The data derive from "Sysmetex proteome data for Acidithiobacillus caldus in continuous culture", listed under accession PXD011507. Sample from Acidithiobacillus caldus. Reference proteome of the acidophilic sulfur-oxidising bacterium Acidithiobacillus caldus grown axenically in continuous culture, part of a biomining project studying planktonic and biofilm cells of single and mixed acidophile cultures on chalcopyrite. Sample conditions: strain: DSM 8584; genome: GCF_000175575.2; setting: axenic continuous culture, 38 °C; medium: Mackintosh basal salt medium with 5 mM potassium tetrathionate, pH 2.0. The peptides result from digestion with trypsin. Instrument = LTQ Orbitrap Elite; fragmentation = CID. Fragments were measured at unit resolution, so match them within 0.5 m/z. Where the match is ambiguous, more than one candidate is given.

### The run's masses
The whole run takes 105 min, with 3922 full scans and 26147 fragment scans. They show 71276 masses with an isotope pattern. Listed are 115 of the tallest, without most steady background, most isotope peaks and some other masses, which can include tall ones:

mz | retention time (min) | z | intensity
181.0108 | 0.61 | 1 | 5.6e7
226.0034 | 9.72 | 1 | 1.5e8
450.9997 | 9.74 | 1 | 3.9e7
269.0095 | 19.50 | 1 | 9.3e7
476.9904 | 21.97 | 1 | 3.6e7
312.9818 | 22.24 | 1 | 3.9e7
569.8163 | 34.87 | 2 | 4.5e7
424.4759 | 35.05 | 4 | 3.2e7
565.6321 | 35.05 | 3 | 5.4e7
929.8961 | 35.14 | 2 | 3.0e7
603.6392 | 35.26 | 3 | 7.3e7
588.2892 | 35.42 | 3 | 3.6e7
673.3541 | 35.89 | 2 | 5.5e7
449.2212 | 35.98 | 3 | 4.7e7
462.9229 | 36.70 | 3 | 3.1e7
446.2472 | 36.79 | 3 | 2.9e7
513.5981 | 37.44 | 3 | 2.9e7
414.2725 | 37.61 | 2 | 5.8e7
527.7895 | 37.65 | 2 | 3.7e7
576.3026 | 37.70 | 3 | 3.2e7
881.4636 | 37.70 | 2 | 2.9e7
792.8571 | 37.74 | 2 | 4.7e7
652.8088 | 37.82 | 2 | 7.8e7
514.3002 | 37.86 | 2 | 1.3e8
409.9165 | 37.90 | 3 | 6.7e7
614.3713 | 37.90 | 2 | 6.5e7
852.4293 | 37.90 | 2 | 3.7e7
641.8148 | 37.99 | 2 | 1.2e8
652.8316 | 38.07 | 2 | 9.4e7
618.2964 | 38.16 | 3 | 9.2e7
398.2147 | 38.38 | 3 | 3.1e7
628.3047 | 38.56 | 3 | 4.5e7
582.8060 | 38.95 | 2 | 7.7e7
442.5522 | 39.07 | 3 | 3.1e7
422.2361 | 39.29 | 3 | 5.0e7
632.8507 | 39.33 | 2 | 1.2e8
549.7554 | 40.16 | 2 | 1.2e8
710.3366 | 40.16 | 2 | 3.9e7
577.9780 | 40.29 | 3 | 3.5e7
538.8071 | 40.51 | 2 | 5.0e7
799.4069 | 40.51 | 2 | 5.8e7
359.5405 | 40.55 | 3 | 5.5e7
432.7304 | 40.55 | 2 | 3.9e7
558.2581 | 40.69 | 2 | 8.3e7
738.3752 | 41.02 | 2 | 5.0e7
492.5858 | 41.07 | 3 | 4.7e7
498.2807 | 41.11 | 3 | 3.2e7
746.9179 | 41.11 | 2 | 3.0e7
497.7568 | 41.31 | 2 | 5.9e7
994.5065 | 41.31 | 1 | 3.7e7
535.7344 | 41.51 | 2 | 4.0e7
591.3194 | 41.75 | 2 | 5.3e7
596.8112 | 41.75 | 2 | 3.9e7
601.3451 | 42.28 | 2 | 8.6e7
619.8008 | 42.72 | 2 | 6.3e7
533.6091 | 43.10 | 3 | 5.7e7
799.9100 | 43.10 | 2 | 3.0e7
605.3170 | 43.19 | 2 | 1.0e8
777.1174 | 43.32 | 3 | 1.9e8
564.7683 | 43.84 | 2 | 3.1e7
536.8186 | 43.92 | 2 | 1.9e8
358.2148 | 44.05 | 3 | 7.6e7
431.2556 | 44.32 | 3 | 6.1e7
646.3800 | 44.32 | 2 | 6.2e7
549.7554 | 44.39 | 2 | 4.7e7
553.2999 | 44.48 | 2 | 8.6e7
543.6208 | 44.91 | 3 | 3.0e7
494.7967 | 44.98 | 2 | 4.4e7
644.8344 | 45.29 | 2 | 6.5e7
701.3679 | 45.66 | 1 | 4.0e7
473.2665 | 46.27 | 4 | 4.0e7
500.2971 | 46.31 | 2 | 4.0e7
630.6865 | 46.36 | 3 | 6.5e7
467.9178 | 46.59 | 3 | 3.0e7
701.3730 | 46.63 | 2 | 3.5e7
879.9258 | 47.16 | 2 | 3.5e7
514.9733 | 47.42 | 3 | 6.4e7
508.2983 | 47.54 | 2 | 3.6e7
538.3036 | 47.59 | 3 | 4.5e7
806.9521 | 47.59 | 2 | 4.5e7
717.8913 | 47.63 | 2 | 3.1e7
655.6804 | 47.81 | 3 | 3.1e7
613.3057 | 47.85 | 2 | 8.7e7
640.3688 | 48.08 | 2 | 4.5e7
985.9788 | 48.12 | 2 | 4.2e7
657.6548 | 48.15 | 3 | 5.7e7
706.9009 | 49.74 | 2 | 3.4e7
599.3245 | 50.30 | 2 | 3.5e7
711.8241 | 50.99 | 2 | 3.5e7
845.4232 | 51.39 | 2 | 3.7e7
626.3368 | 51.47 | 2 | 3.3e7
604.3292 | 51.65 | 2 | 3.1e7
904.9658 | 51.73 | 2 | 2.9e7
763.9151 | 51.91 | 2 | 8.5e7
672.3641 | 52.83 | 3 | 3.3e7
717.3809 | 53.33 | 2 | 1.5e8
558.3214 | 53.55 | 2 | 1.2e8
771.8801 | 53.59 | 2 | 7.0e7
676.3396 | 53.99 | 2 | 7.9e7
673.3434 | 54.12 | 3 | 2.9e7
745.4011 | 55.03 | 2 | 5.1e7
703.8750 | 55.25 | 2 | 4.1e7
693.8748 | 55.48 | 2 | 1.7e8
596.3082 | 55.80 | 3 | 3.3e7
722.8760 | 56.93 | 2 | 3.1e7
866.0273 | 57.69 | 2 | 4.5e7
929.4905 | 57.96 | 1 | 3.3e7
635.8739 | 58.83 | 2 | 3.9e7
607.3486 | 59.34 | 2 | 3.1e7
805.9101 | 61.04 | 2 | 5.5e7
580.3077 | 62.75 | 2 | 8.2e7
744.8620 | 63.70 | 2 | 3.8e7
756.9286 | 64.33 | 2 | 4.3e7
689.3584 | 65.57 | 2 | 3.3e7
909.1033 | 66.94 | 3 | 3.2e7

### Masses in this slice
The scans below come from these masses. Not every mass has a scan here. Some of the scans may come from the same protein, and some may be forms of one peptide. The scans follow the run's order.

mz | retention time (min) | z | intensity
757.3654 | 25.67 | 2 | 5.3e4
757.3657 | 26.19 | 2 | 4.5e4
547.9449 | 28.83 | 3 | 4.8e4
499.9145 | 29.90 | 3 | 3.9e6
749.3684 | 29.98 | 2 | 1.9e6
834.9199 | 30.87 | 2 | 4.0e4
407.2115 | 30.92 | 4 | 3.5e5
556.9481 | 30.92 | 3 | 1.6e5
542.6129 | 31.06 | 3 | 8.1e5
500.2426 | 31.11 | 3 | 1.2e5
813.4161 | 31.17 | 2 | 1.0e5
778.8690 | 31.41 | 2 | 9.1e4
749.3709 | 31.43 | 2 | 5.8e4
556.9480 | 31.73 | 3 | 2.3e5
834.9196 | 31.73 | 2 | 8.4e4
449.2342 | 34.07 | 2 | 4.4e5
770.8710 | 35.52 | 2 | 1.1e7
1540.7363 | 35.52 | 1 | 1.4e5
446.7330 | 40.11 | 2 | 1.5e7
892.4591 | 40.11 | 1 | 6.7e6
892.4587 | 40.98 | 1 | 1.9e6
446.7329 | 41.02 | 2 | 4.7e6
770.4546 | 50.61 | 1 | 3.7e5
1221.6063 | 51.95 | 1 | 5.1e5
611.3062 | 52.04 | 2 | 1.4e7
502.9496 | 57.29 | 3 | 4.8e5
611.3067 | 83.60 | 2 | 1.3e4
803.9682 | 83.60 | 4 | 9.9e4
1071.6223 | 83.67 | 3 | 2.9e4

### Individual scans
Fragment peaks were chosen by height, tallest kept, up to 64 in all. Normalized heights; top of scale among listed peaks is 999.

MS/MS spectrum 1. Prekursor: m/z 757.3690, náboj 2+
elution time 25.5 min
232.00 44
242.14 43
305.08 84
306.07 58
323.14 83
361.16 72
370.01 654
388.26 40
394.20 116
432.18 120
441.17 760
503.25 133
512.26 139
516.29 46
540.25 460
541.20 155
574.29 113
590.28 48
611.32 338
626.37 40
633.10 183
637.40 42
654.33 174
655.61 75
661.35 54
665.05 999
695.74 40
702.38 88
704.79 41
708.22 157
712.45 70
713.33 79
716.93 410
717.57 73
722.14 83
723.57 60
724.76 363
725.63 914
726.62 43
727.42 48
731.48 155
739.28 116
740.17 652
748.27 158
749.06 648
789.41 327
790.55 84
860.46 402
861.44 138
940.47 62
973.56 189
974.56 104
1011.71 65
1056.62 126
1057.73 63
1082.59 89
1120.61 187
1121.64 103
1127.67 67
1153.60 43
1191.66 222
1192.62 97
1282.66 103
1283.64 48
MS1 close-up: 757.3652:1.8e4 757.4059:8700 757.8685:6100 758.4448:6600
Suggested sequence: ANHAM[Oxidation]IASQAAAEGR
Confidence in the match: secure, 99%
Fragment matches: y13^2 = 665.05, y9 = 860.46, y8 = 789.41, y12 = 1191.66, y10 = 973.56, y11 = 1120.61, b6 = 654.33, prec-18^2 = 748.27, y9 13C = 861.44, y5 = 503.25, y4 = 432.18, b4 = 394.20, y6 = 574.29, y10 13C = 974.56, y11 13C = 1121.64, b13 = 1282.66, y12 13C = 1192.62, b11 = 1082.59, y7 = 702.38, b3-18 = 305.08, y8 13C = 790.55, b3 = 323.14, y14^2 = 722.14, y3 = 361.16, b9 = 940.47, b13 13C = 1283.64, b12 = 1153.60, b6-17 = 637.40, a6 = 626.37

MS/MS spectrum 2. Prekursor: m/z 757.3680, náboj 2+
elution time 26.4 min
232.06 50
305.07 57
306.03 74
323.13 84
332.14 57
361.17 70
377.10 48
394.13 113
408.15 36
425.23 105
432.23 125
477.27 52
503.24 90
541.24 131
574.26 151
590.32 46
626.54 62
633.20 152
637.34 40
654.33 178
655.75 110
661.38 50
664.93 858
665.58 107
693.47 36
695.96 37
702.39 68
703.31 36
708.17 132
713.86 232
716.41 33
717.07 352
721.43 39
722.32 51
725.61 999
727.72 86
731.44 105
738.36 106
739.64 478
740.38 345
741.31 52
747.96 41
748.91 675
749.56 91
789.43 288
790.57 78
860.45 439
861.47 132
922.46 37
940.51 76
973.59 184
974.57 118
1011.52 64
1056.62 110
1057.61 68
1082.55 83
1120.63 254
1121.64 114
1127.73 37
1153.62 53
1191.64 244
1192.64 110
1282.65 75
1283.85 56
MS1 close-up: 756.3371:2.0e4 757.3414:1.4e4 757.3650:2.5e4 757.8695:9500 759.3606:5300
The same precursor as scan 1. Recurring here: scan 1's y6, y7, y8, y9, y10, y11, y12 and y13^2.
Suggested sequence: ANHAM[Oxidation]IASQAAAEGR
Confidence in the match: secure, 99%
Fragment matches: y13^2 = 664.93, y9 = 860.45, y8 = 789.43, y11 = 1120.63, y12 = 1191.64, y10 = 973.59, b6 = 654.33, y6 = 574.26, y9 13C = 861.47, b5 = 541.24, y4 = 432.23, y10 13C = 974.57, y11 13C = 1121.64, b4 = 394.13, y12 13C = 1192.64, y5 = 503.24, b3 = 323.13, b11 = 1082.55, y8 13C = 790.57, b9 = 940.51, b13 = 1282.65, b3-17 = 306.03, y3 = 361.17, y7 = 702.39, b10 = 1011.52, b3-18 = 305.07, b12 = 1153.62, y2 = 232.06, b4-17 = 377.10, b6-17 = 637.34, b9-18 = 922.46, y7 13C = 703.31

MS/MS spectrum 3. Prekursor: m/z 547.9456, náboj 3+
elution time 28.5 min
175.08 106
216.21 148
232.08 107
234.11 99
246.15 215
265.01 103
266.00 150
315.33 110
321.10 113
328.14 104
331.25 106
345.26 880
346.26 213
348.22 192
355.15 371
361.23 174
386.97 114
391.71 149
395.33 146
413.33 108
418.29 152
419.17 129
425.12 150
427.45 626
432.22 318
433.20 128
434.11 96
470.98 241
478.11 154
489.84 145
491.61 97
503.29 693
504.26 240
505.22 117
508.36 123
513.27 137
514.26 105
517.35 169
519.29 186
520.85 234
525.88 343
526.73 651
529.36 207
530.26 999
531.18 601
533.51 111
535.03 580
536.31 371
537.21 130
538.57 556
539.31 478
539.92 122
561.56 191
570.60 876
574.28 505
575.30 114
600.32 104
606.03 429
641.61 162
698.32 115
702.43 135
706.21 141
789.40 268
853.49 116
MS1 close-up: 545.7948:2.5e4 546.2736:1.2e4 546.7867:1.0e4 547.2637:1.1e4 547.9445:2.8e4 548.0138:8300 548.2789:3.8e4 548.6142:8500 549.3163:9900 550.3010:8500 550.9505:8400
Relative to scan 1, this peptide measures about 128.09 Da heavier. The peaks in common include scan 1's y3, y4, y5, y6, y7 and y8.
Suggested sequence: KANHAM[Oxidation]IASQAAAEGR
Confidence in the match: secure, 98%
Fragment matches: b11^2 = 570.60, y5 = 503.29, b8^2 = 427.45, b10^2 = 535.03, y6 = 574.28, b12^2 = 606.03, b10-18^2 = 525.88, y4 = 432.22, y8 = 789.40, y3 = 361.23, b13^2 = 641.61, b7^2 = 391.71, y8^2 = 395.33, y7 = 702.43, b8 = 853.49, y6 13C = 575.30, y2 = 232.08, y1 = 175.08

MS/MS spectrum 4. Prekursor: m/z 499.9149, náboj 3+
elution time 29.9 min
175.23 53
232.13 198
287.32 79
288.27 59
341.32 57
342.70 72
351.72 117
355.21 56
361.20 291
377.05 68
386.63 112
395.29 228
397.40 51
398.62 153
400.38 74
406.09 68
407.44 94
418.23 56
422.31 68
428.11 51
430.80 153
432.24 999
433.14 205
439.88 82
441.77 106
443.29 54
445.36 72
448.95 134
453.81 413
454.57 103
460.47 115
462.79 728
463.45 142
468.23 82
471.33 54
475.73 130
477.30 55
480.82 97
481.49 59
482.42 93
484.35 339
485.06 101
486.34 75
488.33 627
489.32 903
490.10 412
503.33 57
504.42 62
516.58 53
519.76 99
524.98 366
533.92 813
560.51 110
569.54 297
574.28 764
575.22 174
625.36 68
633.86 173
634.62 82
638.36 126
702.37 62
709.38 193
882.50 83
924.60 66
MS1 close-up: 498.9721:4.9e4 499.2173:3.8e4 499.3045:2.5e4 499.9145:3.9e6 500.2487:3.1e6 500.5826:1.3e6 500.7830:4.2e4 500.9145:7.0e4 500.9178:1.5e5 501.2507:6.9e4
Against scan 2, the neutral mass is about 16.00 Da lighter. Shared peaks include scan 2's y2, y3, y4, y5, y6 and y7. Shifted by that mass: scan 2's b6 to 638.36.
Suggested sequence: ANHAMIASQAAAEGR
Confidence in the match: secure, 99%
Fragment matches: y4 = 432.24, b10-18^2 = 489.32, b11^2 = 533.92, y6 = 574.28, b9^2 = 462.79, b9-18^2 = 453.81, b11-18^2 = 524.98, b12^2 = 569.54, y3 = 361.20, y8^2 = 395.29, y4 13C = 433.14, y2 = 232.13, b7 = 709.38, y6 13C = 575.22, b13^2 = 633.86, b8^2 = 398.62, y9^2 = 430.80, b6 = 638.36, y7^2 = 351.72, b12-18^2 = 560.51, y7-18^2 = 342.70, y7 = 702.37, y5 = 503.33, b7^2 = 355.21, y1 = 175.23

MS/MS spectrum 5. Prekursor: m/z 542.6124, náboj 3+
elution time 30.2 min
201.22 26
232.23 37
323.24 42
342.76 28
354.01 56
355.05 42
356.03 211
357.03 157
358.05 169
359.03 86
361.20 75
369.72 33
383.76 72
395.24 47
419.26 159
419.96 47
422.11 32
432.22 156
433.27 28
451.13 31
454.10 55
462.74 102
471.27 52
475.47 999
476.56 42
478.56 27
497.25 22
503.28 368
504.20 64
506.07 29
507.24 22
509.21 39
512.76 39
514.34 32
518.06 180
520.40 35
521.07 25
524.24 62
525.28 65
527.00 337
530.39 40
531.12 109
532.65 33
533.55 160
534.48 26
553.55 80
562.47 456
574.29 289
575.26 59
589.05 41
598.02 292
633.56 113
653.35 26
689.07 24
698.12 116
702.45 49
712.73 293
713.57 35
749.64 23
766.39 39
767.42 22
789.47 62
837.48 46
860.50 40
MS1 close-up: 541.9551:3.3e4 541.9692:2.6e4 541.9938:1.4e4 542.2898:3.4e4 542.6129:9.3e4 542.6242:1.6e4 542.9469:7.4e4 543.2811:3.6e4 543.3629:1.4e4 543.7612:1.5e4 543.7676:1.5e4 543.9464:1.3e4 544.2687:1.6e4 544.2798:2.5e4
Compared with scan 3, the neutral mass is about 16.00 Da lighter. The peaks in common include scan 3's y2, y3, y4, y5, y6, y7, y8 and y8^2. Moved by the same mass, divided by the ion's charge: scan 3's b8 to 837.48, b8^2 to 419.26, b10^2 to 527.00, b11^2 to 562.47, b12^2 to 598.02.
Suggested sequence: KANHAMIASQAAAEGR
Confidence in the match: secure, 99%
Fragment matches: b11^2 = 562.47, y5 = 503.28, b10^2 = 527.00, b12^2 = 598.02, y6 = 574.29, b10-18^2 = 518.06, b8^2 = 419.26, y4 = 432.22, b14^2 = 698.12, b13^2 = 633.56, b9^2 = 462.74, y3 = 361.20, y8 = 789.47, y6 13C = 575.26, y7 = 702.45, y8^2 = 395.24, b8 = 837.48, y9 = 860.50, b7 = 766.39, y2 = 232.23, b4 = 451.13, b6 = 653.35, b7 13C = 767.42

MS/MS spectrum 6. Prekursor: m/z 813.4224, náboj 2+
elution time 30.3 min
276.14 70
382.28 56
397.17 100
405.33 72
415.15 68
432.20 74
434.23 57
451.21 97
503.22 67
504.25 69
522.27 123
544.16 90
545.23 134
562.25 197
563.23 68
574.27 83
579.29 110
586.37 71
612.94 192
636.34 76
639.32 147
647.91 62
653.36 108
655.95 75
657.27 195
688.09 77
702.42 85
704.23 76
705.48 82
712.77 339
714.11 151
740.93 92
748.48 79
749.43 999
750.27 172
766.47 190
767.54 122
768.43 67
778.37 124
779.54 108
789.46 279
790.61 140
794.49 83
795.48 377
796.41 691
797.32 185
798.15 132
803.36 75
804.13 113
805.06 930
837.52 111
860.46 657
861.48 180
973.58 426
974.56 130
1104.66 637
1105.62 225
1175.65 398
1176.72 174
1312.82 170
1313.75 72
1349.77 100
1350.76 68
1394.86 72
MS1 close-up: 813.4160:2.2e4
The same neutral mass as scan 5, at another charge and at about the same time. Recurring here: scan 5's b7, b8, y4, y5, y6, y7, y8 and y9.
Suggested sequence: KANHAMIASQAAAEGR
Confidence in the match: probable, 90%
Fragment matches: b7-17 or y15^2 = 749.43, y9 = 860.46, y11 = 1104.66, y10 = 973.58, y12 = 1175.65, y8 = 789.46, b7 = 766.47, y9 13C = 861.48, y12 13C = 1176.72, y13 = 1312.82, y14^2 = 714.11, y8 13C = 790.61, y10 13C = 974.56, b5 = 522.27, b7 13C = 767.54, b8 = 837.52, b6 = 653.36, b4 = 451.21, y7 = 702.42, y6 = 574.27, b7-18 = 748.48, b6-17 = 636.34, y4 = 432.20, b14 = 1394.86, y13 13C = 1313.75, b5-18 = 504.25, y5 = 503.22, y13-18^2 = 647.91, b4-17 = 434.23

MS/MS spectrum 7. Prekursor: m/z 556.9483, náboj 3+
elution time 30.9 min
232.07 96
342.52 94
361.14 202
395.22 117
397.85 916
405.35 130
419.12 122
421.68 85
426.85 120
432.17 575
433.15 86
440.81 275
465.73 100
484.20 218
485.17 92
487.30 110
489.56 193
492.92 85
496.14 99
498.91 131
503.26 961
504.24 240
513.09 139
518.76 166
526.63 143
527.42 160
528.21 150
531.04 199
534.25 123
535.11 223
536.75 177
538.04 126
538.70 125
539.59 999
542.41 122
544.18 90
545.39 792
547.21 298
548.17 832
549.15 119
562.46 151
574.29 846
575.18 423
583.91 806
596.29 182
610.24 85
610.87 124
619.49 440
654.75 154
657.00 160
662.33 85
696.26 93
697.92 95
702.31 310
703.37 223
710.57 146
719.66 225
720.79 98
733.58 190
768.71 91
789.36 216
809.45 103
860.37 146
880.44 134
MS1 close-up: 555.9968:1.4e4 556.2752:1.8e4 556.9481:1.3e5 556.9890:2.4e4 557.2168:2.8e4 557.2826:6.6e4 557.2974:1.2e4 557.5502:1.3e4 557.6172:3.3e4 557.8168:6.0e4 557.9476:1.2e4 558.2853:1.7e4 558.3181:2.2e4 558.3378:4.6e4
Relative to scan 6, this peptide measures about 42.99 Da heavier. Recurring here: that scan's y4, y5, y6, y7, y8 and y9. Moved by the same mass: that scan's b6 to 696.26, b7 to 809.45, b8 to 880.44.
Suggested sequence: [Carbamyl]-KANHAMIASQAAAEGR
Confidence in the match: favoured, 80%
Fragment matches: y5 = 503.26, y6 = 574.29, b10^2 = 548.17, b11^2 = 583.91, y4 = 432.17, b12^2 = 619.49, y6 13C = 575.18, y7 = 702.31, b5-18 = 547.21, b8^2 = 440.81, y5 13C = 504.24, b9^2 = 484.20, y8 = 789.36, y3 = 361.14, y13^2 = 657.00, b13^2 = 654.75, y9 = 860.37, b8 = 880.44, b7^2 = 405.35, y8^2 = 395.22, y10^2 = 487.30, b7 = 809.45, y2 = 232.07, b6 = 696.26, y4 13C = 433.15

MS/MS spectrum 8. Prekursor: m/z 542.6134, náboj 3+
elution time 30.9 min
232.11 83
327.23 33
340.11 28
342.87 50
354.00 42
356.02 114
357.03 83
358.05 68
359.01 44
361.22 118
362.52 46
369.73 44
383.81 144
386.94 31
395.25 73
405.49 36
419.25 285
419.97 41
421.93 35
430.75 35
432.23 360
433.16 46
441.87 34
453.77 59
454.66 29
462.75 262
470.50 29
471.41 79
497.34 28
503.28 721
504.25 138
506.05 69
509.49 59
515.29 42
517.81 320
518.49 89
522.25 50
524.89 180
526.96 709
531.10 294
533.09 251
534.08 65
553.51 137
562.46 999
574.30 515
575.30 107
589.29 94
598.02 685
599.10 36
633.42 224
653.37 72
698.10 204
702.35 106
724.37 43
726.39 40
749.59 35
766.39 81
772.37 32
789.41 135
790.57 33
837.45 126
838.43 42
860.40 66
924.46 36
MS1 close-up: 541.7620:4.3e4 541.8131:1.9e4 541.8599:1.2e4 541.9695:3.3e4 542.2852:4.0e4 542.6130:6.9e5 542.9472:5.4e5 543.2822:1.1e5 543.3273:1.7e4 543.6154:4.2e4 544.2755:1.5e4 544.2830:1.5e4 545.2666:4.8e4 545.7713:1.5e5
Same precursor as scan 5. The peaks in common include scan 5's y3, y4, y5, y6, y7, y8, y8^2 and y9.
Suggested sequence: KANHAMIASQAAAEGR
Confidence in the match: secure, 99%
Fragment matches: b11^2 = 562.46, y5 = 503.28, b10^2 = 526.96, b12^2 = 598.02, y6 = 574.30, y4 = 432.23, b10-18^2 = 517.81, b8^2 = 419.25, b9^2 = 462.75, b13^2 = 633.42, b14^2 = 698.10, b7^2 = 383.81, y8 = 789.41, b8 = 837.45, y3 = 361.22, y6 13C = 575.30, y7 = 702.35, b12-17^2 or b12-18^2 = 589.29, y2 = 232.11, b7 = 766.39, y8^2 = 395.25, b6 = 653.37, y9 = 860.40, b5 = 522.25, b8 13C = 838.43, b15^2 = 726.39, b9 = 924.46, y9^2 = 430.75, y8 13C = 790.57, y8-17 = 772.37

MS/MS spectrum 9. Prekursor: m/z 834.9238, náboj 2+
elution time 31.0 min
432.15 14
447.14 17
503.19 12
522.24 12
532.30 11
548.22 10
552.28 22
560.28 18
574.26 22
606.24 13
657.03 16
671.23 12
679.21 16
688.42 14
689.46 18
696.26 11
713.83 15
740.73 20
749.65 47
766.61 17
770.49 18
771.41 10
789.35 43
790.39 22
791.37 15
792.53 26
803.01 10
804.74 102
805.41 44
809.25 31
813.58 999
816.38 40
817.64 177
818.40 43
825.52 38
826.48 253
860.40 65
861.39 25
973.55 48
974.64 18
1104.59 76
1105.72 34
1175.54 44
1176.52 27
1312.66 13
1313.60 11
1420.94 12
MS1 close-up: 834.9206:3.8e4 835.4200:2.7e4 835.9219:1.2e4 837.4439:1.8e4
Compared with scan 6, this peptide measures about 43.00 Da heavier. Recurring here: that scan's y4, y5, y6, y8, y9, y10, y11 and y12. Moved by the same mass: scan 6's b7 to 809.25.
Suggested sequence: [Carbamyl]-KANHAMIASQAAAEGR
Confidence in the match: probable, 90%
Fragment matches: y11 = 1104.59, y9 = 860.40, y10 = 973.55, y12 = 1175.54, y8 = 789.35, y11 13C = 1105.72, b7 = 809.25, y12 13C = 1176.52, b7-17 = 792.53, y9 13C = 861.39, y8 13C = 790.39, y6 = 574.26, y10 13C = 974.64, y4 = 432.15, y5 = 503.19

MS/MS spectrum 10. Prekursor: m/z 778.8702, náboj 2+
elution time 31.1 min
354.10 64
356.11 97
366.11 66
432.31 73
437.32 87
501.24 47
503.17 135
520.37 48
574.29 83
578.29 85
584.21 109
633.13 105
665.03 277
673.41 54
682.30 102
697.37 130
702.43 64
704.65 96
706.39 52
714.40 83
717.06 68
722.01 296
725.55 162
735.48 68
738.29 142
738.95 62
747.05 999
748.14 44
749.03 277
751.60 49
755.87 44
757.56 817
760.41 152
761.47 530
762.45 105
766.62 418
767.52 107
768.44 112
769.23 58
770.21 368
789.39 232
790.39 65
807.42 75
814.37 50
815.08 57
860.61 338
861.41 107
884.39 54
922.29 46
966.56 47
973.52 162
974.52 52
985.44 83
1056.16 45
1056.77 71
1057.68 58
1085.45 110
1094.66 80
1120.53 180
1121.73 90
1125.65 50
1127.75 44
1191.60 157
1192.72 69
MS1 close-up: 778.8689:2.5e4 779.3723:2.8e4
Compared with scan 1, the neutral mass is about 43.00 Da heavier. Recurring here: scan 1's y7, y8, y9, y10, y11, y12, y13^2 and y14^2. Shifted by that mass: that scan's b3 to 366.11, b4 to 437.32, b6 to 697.37, b11 to 1125.65.
Suggested sequence: [Carbamyl]-ANHAM[Oxidation]IASQAAAEGR
Confidence in the match: probable, 85%
Fragment matches: prec-18^2 = 770.21, y9 = 860.61, y14^2 = 722.01, y13^2 = 665.03, y8 = 789.39, y11 = 1120.53, y10 = 973.52, y12 = 1191.60, y5 = 503.17, b6 = 697.37, b7 = 768.44, b5 = 584.21, b4 = 437.32, y6 = 574.29, y4 = 432.31, y12 13C = 1192.72, b3 = 366.11, y8 13C = 790.39, y7 = 702.43, y10 13C = 974.52, b11 = 1125.65, b9-17 = 966.56

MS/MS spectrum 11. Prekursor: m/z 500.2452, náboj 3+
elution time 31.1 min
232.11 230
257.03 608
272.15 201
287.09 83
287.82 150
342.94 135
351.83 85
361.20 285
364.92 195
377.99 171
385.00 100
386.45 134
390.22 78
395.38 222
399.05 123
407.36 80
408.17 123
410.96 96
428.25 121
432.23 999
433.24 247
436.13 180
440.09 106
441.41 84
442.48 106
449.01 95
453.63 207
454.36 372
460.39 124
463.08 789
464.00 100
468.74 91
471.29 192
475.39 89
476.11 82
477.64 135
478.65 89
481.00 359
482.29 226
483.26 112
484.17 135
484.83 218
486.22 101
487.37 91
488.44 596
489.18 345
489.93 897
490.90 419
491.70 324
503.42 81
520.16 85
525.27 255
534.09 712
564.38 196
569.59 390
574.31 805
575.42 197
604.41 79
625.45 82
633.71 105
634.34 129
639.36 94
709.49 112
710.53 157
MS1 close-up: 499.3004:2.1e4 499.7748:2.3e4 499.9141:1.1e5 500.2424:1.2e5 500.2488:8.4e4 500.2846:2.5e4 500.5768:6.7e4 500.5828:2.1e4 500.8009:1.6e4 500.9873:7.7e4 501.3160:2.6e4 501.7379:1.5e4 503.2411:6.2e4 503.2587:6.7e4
Compared with scan 4, this peptide measures about 0.99 Da heavier. The peaks in common include scan 4's b12^2, b13^2, y2, y3, y4, y6, y7^2 and y8^2.
Suggested sequence: AN[Deamidated]HAMIASQAAAEGR
Confidence in the match: favoured, 65%
Runners-up: ANHAMIASQ[Deamidated]AAAEGR, outside chance, 10%
Fragment matches (first sequence): y4 = 432.23, b10-18^2 = 489.93, y6 = 574.31, b9^2 = 463.08, b11^2 = 534.09, b12^2 = 569.59, b9-18^2 = 454.36, y3 = 361.20, y4 13C = 433.24, y2 = 232.11, y8^2 = 395.38, y6 13C = 575.42, b13^2 = 634.34, y5-17 = 486.22, b6 = 639.36, y7^2 = 351.83, b8-18^2 = 390.22

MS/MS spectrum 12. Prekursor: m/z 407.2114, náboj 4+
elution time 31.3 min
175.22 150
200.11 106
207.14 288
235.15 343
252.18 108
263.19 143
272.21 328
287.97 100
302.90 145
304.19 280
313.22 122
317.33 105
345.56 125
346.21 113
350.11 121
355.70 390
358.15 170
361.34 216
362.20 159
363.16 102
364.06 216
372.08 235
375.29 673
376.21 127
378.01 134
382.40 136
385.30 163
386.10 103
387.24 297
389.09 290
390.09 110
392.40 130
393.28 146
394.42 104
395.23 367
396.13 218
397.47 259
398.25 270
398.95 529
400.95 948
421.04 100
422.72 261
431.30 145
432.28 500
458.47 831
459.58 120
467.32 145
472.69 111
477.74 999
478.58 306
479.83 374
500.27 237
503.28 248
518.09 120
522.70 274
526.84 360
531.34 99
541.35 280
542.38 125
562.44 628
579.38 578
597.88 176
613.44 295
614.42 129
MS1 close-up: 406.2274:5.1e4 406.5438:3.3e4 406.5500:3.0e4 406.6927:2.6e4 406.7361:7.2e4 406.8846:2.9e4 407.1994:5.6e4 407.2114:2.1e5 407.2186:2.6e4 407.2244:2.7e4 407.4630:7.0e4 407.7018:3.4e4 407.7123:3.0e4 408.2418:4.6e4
Same neutral mass as scan 5, in a different charge state. Recurring here: that scan's b10^2, b11^2, b12^2, y3, y4, y5 and y8^2.
Suggested sequence: KANHAMIASQAAAEGR
Confidence in the match: secure, 98%
Fragment matches: b11^2 = 562.44, y4 = 432.28, y8^2 = 395.23, b10^2 = 526.84, y5 = 503.28, y3 = 361.34, b12^2 = 597.88, y1 = 175.22, b2 = 200.11

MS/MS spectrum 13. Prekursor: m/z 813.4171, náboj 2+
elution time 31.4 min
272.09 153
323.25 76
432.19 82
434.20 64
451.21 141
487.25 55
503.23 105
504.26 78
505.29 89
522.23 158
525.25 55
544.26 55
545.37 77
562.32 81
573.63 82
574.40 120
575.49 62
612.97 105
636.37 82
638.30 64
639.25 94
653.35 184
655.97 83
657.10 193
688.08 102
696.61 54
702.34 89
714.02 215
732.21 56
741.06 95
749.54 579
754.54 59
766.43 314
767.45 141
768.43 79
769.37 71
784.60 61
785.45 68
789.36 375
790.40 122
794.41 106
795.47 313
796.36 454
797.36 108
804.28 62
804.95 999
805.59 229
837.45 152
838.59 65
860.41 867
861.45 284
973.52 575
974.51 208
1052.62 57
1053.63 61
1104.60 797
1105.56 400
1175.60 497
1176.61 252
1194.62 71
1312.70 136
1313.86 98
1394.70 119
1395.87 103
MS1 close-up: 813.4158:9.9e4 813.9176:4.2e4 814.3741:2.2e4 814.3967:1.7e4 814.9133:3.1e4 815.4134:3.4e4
The same neutral mass as scan 8, at another charge and at about the same time. The peaks in common include scan 8's b8, b11^2, y4, y5, y6, y7, y8 and y9.
Suggested sequence: KANHAMIASQAAAEGR
Confidence in the match: secure, 99%
Fragment matches: y9 = 860.41, y11 = 1104.60, y15^2 = 749.54, y10 = 973.52, y12 = 1175.60, y11 13C = 1105.56, y8 = 789.36, b7 = 766.43, y9 13C = 861.45, y14^2 = 714.02, y10 13C = 974.51, y13^2 = 657.10, b6 = 653.35, b5 = 522.23, b8 = 837.45, b4 = 451.21, b7 13C = 767.45, y13 = 1312.70, y8 13C = 790.40, y6 = 574.40, b14 = 1394.70, y5 = 503.23, b14 13C = 1395.87, y13 13C = 1313.86, b5-17 = 505.29, y7 = 702.34, y4 = 432.19, b6-17 = 636.37, b11^2 = 562.32, b12 = 1194.62, b8 13C = 838.59, b4-17 = 434.20, b10 = 1052.62, y10^2 = 487.25

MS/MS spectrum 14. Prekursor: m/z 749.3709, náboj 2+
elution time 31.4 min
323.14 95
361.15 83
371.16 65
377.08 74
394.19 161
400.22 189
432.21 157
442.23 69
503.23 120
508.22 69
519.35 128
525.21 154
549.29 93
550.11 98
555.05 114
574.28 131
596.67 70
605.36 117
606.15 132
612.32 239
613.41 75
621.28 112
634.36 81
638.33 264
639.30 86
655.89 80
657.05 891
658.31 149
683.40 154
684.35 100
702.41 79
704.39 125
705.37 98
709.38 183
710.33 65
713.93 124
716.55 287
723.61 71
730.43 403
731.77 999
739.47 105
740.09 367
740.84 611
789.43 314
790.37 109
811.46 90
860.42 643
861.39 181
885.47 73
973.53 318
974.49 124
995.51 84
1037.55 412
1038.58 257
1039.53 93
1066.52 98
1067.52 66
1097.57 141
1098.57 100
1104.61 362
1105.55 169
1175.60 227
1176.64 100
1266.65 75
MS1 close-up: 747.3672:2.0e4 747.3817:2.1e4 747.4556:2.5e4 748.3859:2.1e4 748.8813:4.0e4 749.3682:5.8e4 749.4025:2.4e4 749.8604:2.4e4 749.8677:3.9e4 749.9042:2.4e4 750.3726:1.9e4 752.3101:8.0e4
The same neutral mass as scan 4, at another charge, but 2 min later. Recurring here: scan 4's b6, b7, y3, y4, y5, y6 and y7.
Suggested sequence: ANHAMIASQAAAEGR
Confidence in the match: secure, 99%
Fragment matches: y13^2 = 657.05, y9 = 860.42, prec-18^2 = 740.84, y11 = 1104.61, y10 = 973.53, y8 = 789.43, b6 = 638.33, y12 = 1175.60, b7 = 709.38, y9 13C = 861.39, y11 13C = 1105.55, b4 = 394.19, y4 = 432.21, b5 = 525.21, y6 = 574.28, y14^2 = 713.93, y10 13C = 974.49, y5 = 503.23, b6-17 = 621.28, y8 13C = 790.37, y12 13C = 1176.64, b11 = 1066.52, b3 = 323.14, b6 13C = 639.30, b10 = 995.51, y3 = 361.15, y7 = 702.41, b13 = 1266.65, b4-17 = 377.08, b5-17 = 508.22, b11 13C = 1067.52, b7 13C = 710.33

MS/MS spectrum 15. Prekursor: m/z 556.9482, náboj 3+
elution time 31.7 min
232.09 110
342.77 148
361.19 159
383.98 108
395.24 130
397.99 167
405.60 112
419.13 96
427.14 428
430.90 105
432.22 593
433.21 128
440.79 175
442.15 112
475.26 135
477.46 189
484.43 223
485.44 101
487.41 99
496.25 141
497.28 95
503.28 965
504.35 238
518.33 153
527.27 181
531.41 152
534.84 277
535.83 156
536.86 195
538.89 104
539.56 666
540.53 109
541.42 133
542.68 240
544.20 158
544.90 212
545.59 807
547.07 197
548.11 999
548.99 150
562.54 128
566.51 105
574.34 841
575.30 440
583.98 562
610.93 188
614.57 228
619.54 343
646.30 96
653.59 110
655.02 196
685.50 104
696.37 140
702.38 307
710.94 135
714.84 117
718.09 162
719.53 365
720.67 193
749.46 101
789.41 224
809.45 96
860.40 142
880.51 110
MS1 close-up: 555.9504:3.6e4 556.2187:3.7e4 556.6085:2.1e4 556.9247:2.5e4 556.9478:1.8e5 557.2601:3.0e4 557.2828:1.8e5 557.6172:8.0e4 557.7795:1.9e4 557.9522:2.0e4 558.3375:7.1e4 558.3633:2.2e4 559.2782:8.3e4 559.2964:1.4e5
The same neutral mass as scan 9, in a different charge state. Recurring here: scan 9's b7, y4, y5, y6, y8 and y9.
Suggested sequence: [Carbamyl]-KANHAMIASQAAAEGR
Confidence in the match: probable, 85%
Fragment matches: b10^2 = 548.11, y5 = 503.28, y6 = 574.34, y4 = 432.22, b11^2 = 583.98, b14^2 = 719.53, b12^2 = 619.54, y7 = 702.38, y5 13C = 504.35, y8 = 789.41, b9^2 = 484.43, b13^2 = 655.02, b8^2 = 440.79, y3 = 361.19, y9 = 860.40, b6 = 696.37, y8^2 = 395.24, y4 13C = 433.21, b8 = 880.51, y2 = 232.09, y9^2 = 430.90, y15^2 = 749.46, y10^2 = 487.41, b7 = 809.45

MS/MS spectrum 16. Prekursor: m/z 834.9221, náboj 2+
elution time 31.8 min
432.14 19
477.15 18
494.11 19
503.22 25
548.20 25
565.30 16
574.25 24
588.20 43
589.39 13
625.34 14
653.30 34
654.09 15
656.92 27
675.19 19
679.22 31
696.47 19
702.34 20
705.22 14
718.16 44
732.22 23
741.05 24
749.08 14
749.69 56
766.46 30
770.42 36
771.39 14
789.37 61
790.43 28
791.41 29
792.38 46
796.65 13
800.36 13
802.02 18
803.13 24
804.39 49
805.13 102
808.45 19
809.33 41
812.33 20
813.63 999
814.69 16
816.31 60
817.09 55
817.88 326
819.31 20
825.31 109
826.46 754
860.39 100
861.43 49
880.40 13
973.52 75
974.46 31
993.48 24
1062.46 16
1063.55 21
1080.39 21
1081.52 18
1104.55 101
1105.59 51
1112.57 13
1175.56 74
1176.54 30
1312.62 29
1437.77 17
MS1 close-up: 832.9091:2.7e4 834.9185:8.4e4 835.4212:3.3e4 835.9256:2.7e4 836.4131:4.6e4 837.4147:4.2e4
The same precursor as scan 9. The peaks in common include that scan's b7, y5, y6, y8, y9, y10, y11 and y12.
Suggested sequence: [Carbamyl]-KANHAMIASQAAAEGR
Confidence in the match: favoured, 80%
Fragment matches: y11 = 1104.55, y9 = 860.39, y10 = 973.52, y12 = 1175.56, y8 = 789.37, y11 13C = 1105.59, y9 13C = 861.43, b7-17 = 792.38, y12^2 = 588.20, b7 = 809.33, b6-17 = 679.22, y10 13C = 974.46, y12 13C = 1176.54, y13 = 1312.62, b7-18 = 791.41, y8 13C = 790.43, y13^2 = 656.92, y5 = 503.22, b5-17 = 548.20, y6 = 574.25, y7 = 702.34, b8 = 880.40

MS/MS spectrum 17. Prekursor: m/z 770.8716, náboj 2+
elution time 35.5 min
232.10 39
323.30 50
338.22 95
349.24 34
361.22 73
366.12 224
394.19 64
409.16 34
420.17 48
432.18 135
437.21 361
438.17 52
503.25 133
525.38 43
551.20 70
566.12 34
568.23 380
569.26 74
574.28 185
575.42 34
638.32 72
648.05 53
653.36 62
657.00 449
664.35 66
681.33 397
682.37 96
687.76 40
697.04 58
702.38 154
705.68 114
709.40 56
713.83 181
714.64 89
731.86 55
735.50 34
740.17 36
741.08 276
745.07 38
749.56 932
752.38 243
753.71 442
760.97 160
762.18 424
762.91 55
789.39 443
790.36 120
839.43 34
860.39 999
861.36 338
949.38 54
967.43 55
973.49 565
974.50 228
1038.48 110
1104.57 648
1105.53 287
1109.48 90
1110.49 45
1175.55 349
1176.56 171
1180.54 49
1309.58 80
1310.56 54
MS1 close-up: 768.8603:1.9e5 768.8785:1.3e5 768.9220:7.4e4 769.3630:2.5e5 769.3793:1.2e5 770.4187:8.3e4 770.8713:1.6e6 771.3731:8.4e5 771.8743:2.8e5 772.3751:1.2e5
Compared with scan 10, the neutral mass is about 16.00 Da lighter. Recurring here: scan 10's b4, y4, y5, y6, y7, y8, y9 and y10. Moved by the same mass: scan 10's b5 to 568.23, b6 to 681.33, b7 to 752.38, b11 to 1109.48, y11 to 1104.57.
Suggested sequence: [Carbamyl]-ANHAMIASQAAAEGR
Confidence in the match: probable, 85%
Fragment matches: y9 = 860.39, y11 = 1104.57, y10 = 973.49, y13^2 = 657.00, y8 = 789.39, prec-18^2 = 762.18, b6 = 681.33, b5 = 568.23, b4 = 437.21, y12 = 1175.55, y9 13C = 861.36, y11 13C = 1105.53, b7 = 752.38, y10 13C = 974.50, b3 = 366.12, y6 = 574.28, y14^2 = 713.83, y12 13C = 1176.56, y7 = 702.38, y4 = 432.18, y5 = 503.25, y8 13C = 790.36, b10 = 1038.48, b6 13C = 682.37, a3 = 338.22, b11 = 1109.48, b13 = 1309.58, b5 13C = 569.26, y3 = 361.22, b5-17 = 551.20, b6-17 = 664.35, a6 = 653.36, b9 = 967.43, b9-18 = 949.38, b13 13C = 1310.56, b4 13C = 438.17, b12 = 1180.54, b4-17 = 420.17, b11 13C = 1110.49, y2 = 232.10, a4 = 409.16, y6 13C = 575.42, b3-17 = 349.24, b8 = 839.43

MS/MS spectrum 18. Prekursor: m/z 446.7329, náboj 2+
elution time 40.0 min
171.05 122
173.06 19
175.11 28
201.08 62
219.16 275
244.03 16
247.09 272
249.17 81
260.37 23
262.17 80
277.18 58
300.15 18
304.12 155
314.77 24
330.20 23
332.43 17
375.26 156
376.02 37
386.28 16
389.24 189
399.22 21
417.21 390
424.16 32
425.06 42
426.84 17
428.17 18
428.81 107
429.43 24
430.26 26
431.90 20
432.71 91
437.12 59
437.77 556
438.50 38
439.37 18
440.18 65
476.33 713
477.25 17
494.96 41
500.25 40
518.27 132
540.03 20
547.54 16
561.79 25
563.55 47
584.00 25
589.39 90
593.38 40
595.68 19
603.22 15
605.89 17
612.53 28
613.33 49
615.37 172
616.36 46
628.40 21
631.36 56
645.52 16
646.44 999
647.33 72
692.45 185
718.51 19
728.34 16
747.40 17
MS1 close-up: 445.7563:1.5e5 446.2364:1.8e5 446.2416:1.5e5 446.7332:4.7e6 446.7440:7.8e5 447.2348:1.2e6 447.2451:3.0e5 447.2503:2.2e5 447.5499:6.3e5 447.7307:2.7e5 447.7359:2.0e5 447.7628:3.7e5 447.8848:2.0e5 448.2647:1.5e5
Suggested sequence: DMGLTLSR
Confidence in the match: secure, 99%
Fragment matches: y6 = 646.44, y4 = 476.33, prec-18^2 = 437.77, b4 = 417.21, a2 = 219.16, b2 = 247.09, y7^2 or a4 = 389.24, y3 = 375.26, b3 = 304.12, b5 = 518.27, y5 = 589.39, y2 = 262.17, y6 13C = 647.33, b6 = 631.36, b6-18 = 613.33, b5-18 = 500.25, y1 = 175.11, y6-18 = 628.40, b4-18 = 399.22, y4 13C = 477.25

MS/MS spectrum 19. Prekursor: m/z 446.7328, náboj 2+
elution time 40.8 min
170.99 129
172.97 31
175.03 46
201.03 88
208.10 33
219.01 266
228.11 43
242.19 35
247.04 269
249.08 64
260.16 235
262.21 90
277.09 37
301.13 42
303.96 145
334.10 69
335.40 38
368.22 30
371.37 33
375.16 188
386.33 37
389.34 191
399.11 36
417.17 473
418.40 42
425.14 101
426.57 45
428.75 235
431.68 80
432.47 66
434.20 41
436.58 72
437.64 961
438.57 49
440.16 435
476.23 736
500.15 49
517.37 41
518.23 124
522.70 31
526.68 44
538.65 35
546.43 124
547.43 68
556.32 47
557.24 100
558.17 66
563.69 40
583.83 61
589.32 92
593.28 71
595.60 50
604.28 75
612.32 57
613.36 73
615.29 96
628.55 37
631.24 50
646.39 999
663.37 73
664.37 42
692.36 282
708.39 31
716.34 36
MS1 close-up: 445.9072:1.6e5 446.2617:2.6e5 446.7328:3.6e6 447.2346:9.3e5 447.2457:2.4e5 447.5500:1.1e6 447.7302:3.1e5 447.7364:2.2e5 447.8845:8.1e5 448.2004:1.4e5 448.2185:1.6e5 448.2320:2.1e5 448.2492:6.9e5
Same precursor as scan 18. Recurring here: that scan's b5, b6, y1, y2, y3, y4, y5 and y6.
Suggested sequence: DMGLTLSR
Confidence in the match: secure, 99%
Fragment matches: y6 = 646.39, prec-18^2 = 437.64, y4 = 476.23, b4 = 417.17, b2 = 247.04, a2 = 219.01, y7^2 = 389.34, y3 = 375.16, b3 = 303.96, b5 = 518.23, y5 = 589.32, y2 = 262.21, b6-18 = 613.36, b6 = 631.24, b5-18 = 500.15, y1 = 175.03, b4-18 = 399.11

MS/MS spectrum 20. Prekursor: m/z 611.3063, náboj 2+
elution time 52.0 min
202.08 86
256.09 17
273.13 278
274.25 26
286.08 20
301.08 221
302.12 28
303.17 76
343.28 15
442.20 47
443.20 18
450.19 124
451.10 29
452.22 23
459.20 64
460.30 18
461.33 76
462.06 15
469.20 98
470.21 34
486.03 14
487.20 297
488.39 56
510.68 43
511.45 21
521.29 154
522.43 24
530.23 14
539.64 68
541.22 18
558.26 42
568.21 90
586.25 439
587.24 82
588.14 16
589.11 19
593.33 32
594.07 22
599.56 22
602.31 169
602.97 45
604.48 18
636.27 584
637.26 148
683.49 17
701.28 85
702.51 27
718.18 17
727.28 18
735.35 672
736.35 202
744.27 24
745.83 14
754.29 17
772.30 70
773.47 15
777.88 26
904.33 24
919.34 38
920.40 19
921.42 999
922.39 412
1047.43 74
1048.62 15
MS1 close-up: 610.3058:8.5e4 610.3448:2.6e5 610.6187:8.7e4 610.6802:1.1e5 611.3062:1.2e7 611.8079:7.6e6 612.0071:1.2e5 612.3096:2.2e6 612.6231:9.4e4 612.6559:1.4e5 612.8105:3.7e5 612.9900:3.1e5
Suggested sequence: SGGVWVDAFQR
Confidence in the match: secure, 99%
Fragment matches: y7 = 921.42, y6 = 735.35, y5 = 636.27, b6 = 586.25, y7 13C = 922.39, b5 = 487.20, a4 = 273.13, b4 = 301.08, y6 13C = 736.35, prec-18^2 = 602.31, y4 = 521.29, y5 13C = 637.26, y3 = 450.19, b5-18 = 469.20, b6-18 = 568.21, b3 = 202.08, b7 = 701.28, b6 13C = 587.24, y2 = 303.17, y7^2 = 461.33, b10 = 1047.43, b8 = 772.30, a5 = 459.20, b5 13C = 488.39, y8^2 = 510.68, a6 = 558.26, b9 = 919.34, y3 13C = 451.10, y4 13C = 522.43, y7-17 = 904.33, a8 = 744.27, b9 13C = 920.40, b10 13C = 1048.62, b8 13C = 773.47

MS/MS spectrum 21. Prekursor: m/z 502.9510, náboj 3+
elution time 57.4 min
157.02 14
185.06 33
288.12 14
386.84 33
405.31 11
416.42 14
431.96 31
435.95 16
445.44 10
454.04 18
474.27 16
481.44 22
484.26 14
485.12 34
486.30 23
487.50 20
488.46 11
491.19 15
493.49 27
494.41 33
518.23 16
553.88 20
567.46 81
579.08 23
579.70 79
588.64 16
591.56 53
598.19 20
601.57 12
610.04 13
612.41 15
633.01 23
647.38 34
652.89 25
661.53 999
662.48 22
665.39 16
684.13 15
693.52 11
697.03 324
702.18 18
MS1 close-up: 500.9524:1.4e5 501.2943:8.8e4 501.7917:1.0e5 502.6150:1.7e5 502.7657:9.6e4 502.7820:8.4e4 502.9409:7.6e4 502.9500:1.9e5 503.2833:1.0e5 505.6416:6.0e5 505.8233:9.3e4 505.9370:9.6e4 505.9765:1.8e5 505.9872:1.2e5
Suggested sequence: IAGMNLYGLRELR with an M+1 precursor
Confidence in the match: secure, 99%
Fragment matches: y11^2 = 661.53, y12^2 = 697.03, y9^2 = 567.46, b2 = 185.06, y10^2 = 633.01

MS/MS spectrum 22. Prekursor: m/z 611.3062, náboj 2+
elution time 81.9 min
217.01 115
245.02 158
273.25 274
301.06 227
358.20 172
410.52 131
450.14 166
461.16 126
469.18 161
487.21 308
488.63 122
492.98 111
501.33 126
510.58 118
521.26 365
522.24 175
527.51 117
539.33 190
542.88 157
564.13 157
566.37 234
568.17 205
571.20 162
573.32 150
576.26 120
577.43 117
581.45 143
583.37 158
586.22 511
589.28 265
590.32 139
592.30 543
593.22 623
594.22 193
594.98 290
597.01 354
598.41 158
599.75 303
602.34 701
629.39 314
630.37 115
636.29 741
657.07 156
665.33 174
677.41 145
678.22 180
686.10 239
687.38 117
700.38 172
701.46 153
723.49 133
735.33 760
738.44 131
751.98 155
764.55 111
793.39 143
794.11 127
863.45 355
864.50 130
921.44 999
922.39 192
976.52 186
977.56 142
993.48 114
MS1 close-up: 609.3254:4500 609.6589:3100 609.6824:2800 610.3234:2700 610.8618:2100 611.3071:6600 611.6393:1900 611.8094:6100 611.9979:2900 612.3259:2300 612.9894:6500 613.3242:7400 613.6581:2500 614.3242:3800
Same precursor as scan 20, but 30 min later. The peaks in common include that scan's b5, b6, y3, y4, y5, y6, y7 and y7^2.
Suggested sequence: SGGVWVDAFQR
Confidence in the match: secure, 99%
Fragment matches: y7 = 921.44, y6 = 735.33, y5 = 636.29, prec-18^2 = 602.34, b6 = 586.22, y4 = 521.26, b5 = 487.21, b4 = 301.06, y7 13C = 922.39, y9^2 = 539.33, y3 = 450.14, b5-18 = 469.18, y7^2 = 461.16

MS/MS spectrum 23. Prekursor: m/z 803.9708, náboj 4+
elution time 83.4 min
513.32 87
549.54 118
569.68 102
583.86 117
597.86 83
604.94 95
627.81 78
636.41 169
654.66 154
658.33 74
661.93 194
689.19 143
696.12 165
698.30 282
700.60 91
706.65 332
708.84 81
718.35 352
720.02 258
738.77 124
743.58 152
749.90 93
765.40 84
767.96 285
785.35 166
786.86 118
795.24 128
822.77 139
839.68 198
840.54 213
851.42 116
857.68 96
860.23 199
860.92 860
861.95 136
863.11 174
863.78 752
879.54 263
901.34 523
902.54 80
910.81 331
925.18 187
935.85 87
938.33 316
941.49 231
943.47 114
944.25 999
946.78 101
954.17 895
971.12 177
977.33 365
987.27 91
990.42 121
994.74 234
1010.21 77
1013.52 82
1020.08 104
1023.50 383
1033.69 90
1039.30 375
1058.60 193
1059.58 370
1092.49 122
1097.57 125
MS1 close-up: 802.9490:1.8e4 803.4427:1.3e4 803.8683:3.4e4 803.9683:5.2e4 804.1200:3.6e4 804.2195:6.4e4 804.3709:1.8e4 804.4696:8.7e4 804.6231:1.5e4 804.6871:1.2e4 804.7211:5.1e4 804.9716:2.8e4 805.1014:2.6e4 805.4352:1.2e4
Suggested sequence: VGEVQIADREPLSVDAVLIAIGVRPNVALAK
Confidence in the match: secure, 99%
Fragment matches: y17^2 = 860.92, b16^2 = 840.54, y21^2 = 1058.60, b10 = 1097.57, b10^2 = 549.54, b18^2 = 946.78, b5 = 513.32, b11^2 = 597.86, y20^2 = 1010.21

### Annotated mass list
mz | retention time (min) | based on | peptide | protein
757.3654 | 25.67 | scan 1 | ANHAM[Oxidation]IASQAAAEGR | Pyridine nucleotide-disulfide oxidoreductase (A0A1E7YSF5)
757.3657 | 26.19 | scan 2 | ANHAM[Oxidation]IASQAAAEGR | Pyridine nucleotide-disulfide oxidoreductase (A0A1E7YSF5)
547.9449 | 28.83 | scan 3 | KANHAM[Oxidation]IASQAAAEGR | Pyridine nucleotide-disulfide oxidoreductase (A0A1E7YSF5)
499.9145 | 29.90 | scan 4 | ANHAMIASQAAAEGR | Pyridine nucleotide-disulfide oxidoreductase (A0A1E7YSF5)
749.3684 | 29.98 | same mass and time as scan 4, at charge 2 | ANHAMIASQAAAEGR | Pyridine nucleotide-disulfide oxidoreductase (A0A1E7YSF5)
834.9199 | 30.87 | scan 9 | [Carbamyl]-KANHAMIASQAAAEGR | Pyridine nucleotide-disulfide oxidoreductase (A0A1E7YSF5)
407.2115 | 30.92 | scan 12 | KANHAMIASQAAAEGR | Pyridine nucleotide-disulfide oxidoreductase (A0A1E7YSF5)
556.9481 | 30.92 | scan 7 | [Carbamyl]-KANHAMIASQAAAEGR (uncertain) | Pyridine nucleotide-disulfide oxidoreductase (A0A1E7YSF5), if the peptide is right
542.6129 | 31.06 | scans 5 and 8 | KANHAMIASQAAAEGR | Pyridine nucleotide-disulfide oxidoreductase (A0A1E7YSF5)
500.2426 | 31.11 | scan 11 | AN[Deamidated]HAMIASQAAAEGR (uncertain) | Pyridine nucleotide-disulfide oxidoreductase (A0A1E7YSF5), if the peptide is right
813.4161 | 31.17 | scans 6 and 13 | KANHAMIASQAAAEGR | Pyridine nucleotide-disulfide oxidoreductase (A0A1E7YSF5)
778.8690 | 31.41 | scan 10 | [Carbamyl]-ANHAM[Oxidation]IASQAAAEGR | Pyridine nucleotide-disulfide oxidoreductase (A0A1E7YSF5)
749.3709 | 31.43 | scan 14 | ANHAMIASQAAAEGR | Pyridine nucleotide-disulfide oxidoreductase (A0A1E7YSF5)
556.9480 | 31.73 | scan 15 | [Carbamyl]-KANHAMIASQAAAEGR | Pyridine nucleotide-disulfide oxidoreductase (A0A1E7YSF5)
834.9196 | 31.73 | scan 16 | [Carbamyl]-KANHAMIASQAAAEGR (uncertain) | Pyridine nucleotide-disulfide oxidoreductase (A0A1E7YSF5), if the peptide is right
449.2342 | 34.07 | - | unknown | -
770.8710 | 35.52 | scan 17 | [Carbamyl]-ANHAMIASQAAAEGR | Pyridine nucleotide-disulfide oxidoreductase (A0A1E7YSF5)
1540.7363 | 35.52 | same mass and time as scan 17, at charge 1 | [Carbamyl]-ANHAMIASQAAAEGR | Pyridine nucleotide-disulfide oxidoreductase (A0A1E7YSF5)
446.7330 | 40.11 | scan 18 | DMGLTLSR | Pyridine nucleotide-disulfide oxidoreductase (A0A1E7YSF5)
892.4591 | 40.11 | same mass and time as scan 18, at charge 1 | DMGLTLSR | Pyridine nucleotide-disulfide oxidoreductase (A0A1E7YSF5)
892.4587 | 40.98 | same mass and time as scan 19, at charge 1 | DMGLTLSR | Pyridine nucleotide-disulfide oxidoreductase (A0A1E7YSF5)
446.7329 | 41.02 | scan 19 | DMGLTLSR | Pyridine nucleotide-disulfide oxidoreductase (A0A1E7YSF5)
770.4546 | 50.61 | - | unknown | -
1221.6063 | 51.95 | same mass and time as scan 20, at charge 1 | SGGVWVDAFQR | Pyridine nucleotide-disulfide oxidoreductase (A0A1E7YSF5)
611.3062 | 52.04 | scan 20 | SGGVWVDAFQR | Pyridine nucleotide-disulfide oxidoreductase (A0A1E7YSF5)
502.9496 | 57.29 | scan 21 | IAGMNLYGLRELR with an M+1 precursor | Pyridine nucleotide-disulfide oxidoreductase (A0A1E7YSF5)
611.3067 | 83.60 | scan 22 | SGGVWVDAFQR | Pyridine nucleotide-disulfide oxidoreductase (A0A1E7YSF5)
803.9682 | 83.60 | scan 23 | VGEVQIADREPLSVDAVLIAIGVRPNVALAK | Pyridine nucleotide-disulfide oxidoreductase (A0A1E7YSF5)
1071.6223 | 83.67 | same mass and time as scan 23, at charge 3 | VGEVQIADREPLSVDAVLIAIGVRPNVALAK | Pyridine nucleotide-disulfide oxidoreductase (A0A1E7YSF5)

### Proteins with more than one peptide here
- Scans 1, 2, 3, 4, 5, 6, 8, 9, 10, 12, 13, 14, 15, 17, 18, 19, 20, 21, 22 and 23: 6 peptides of Pyridine nucleotide-disulfide oxidoreductase (BAE30_14305, A0A1E7YSF5). These scans cover residues 222-271 and 294-322 of its 467 residues. Scans 7, 11 and 16 may belong here too.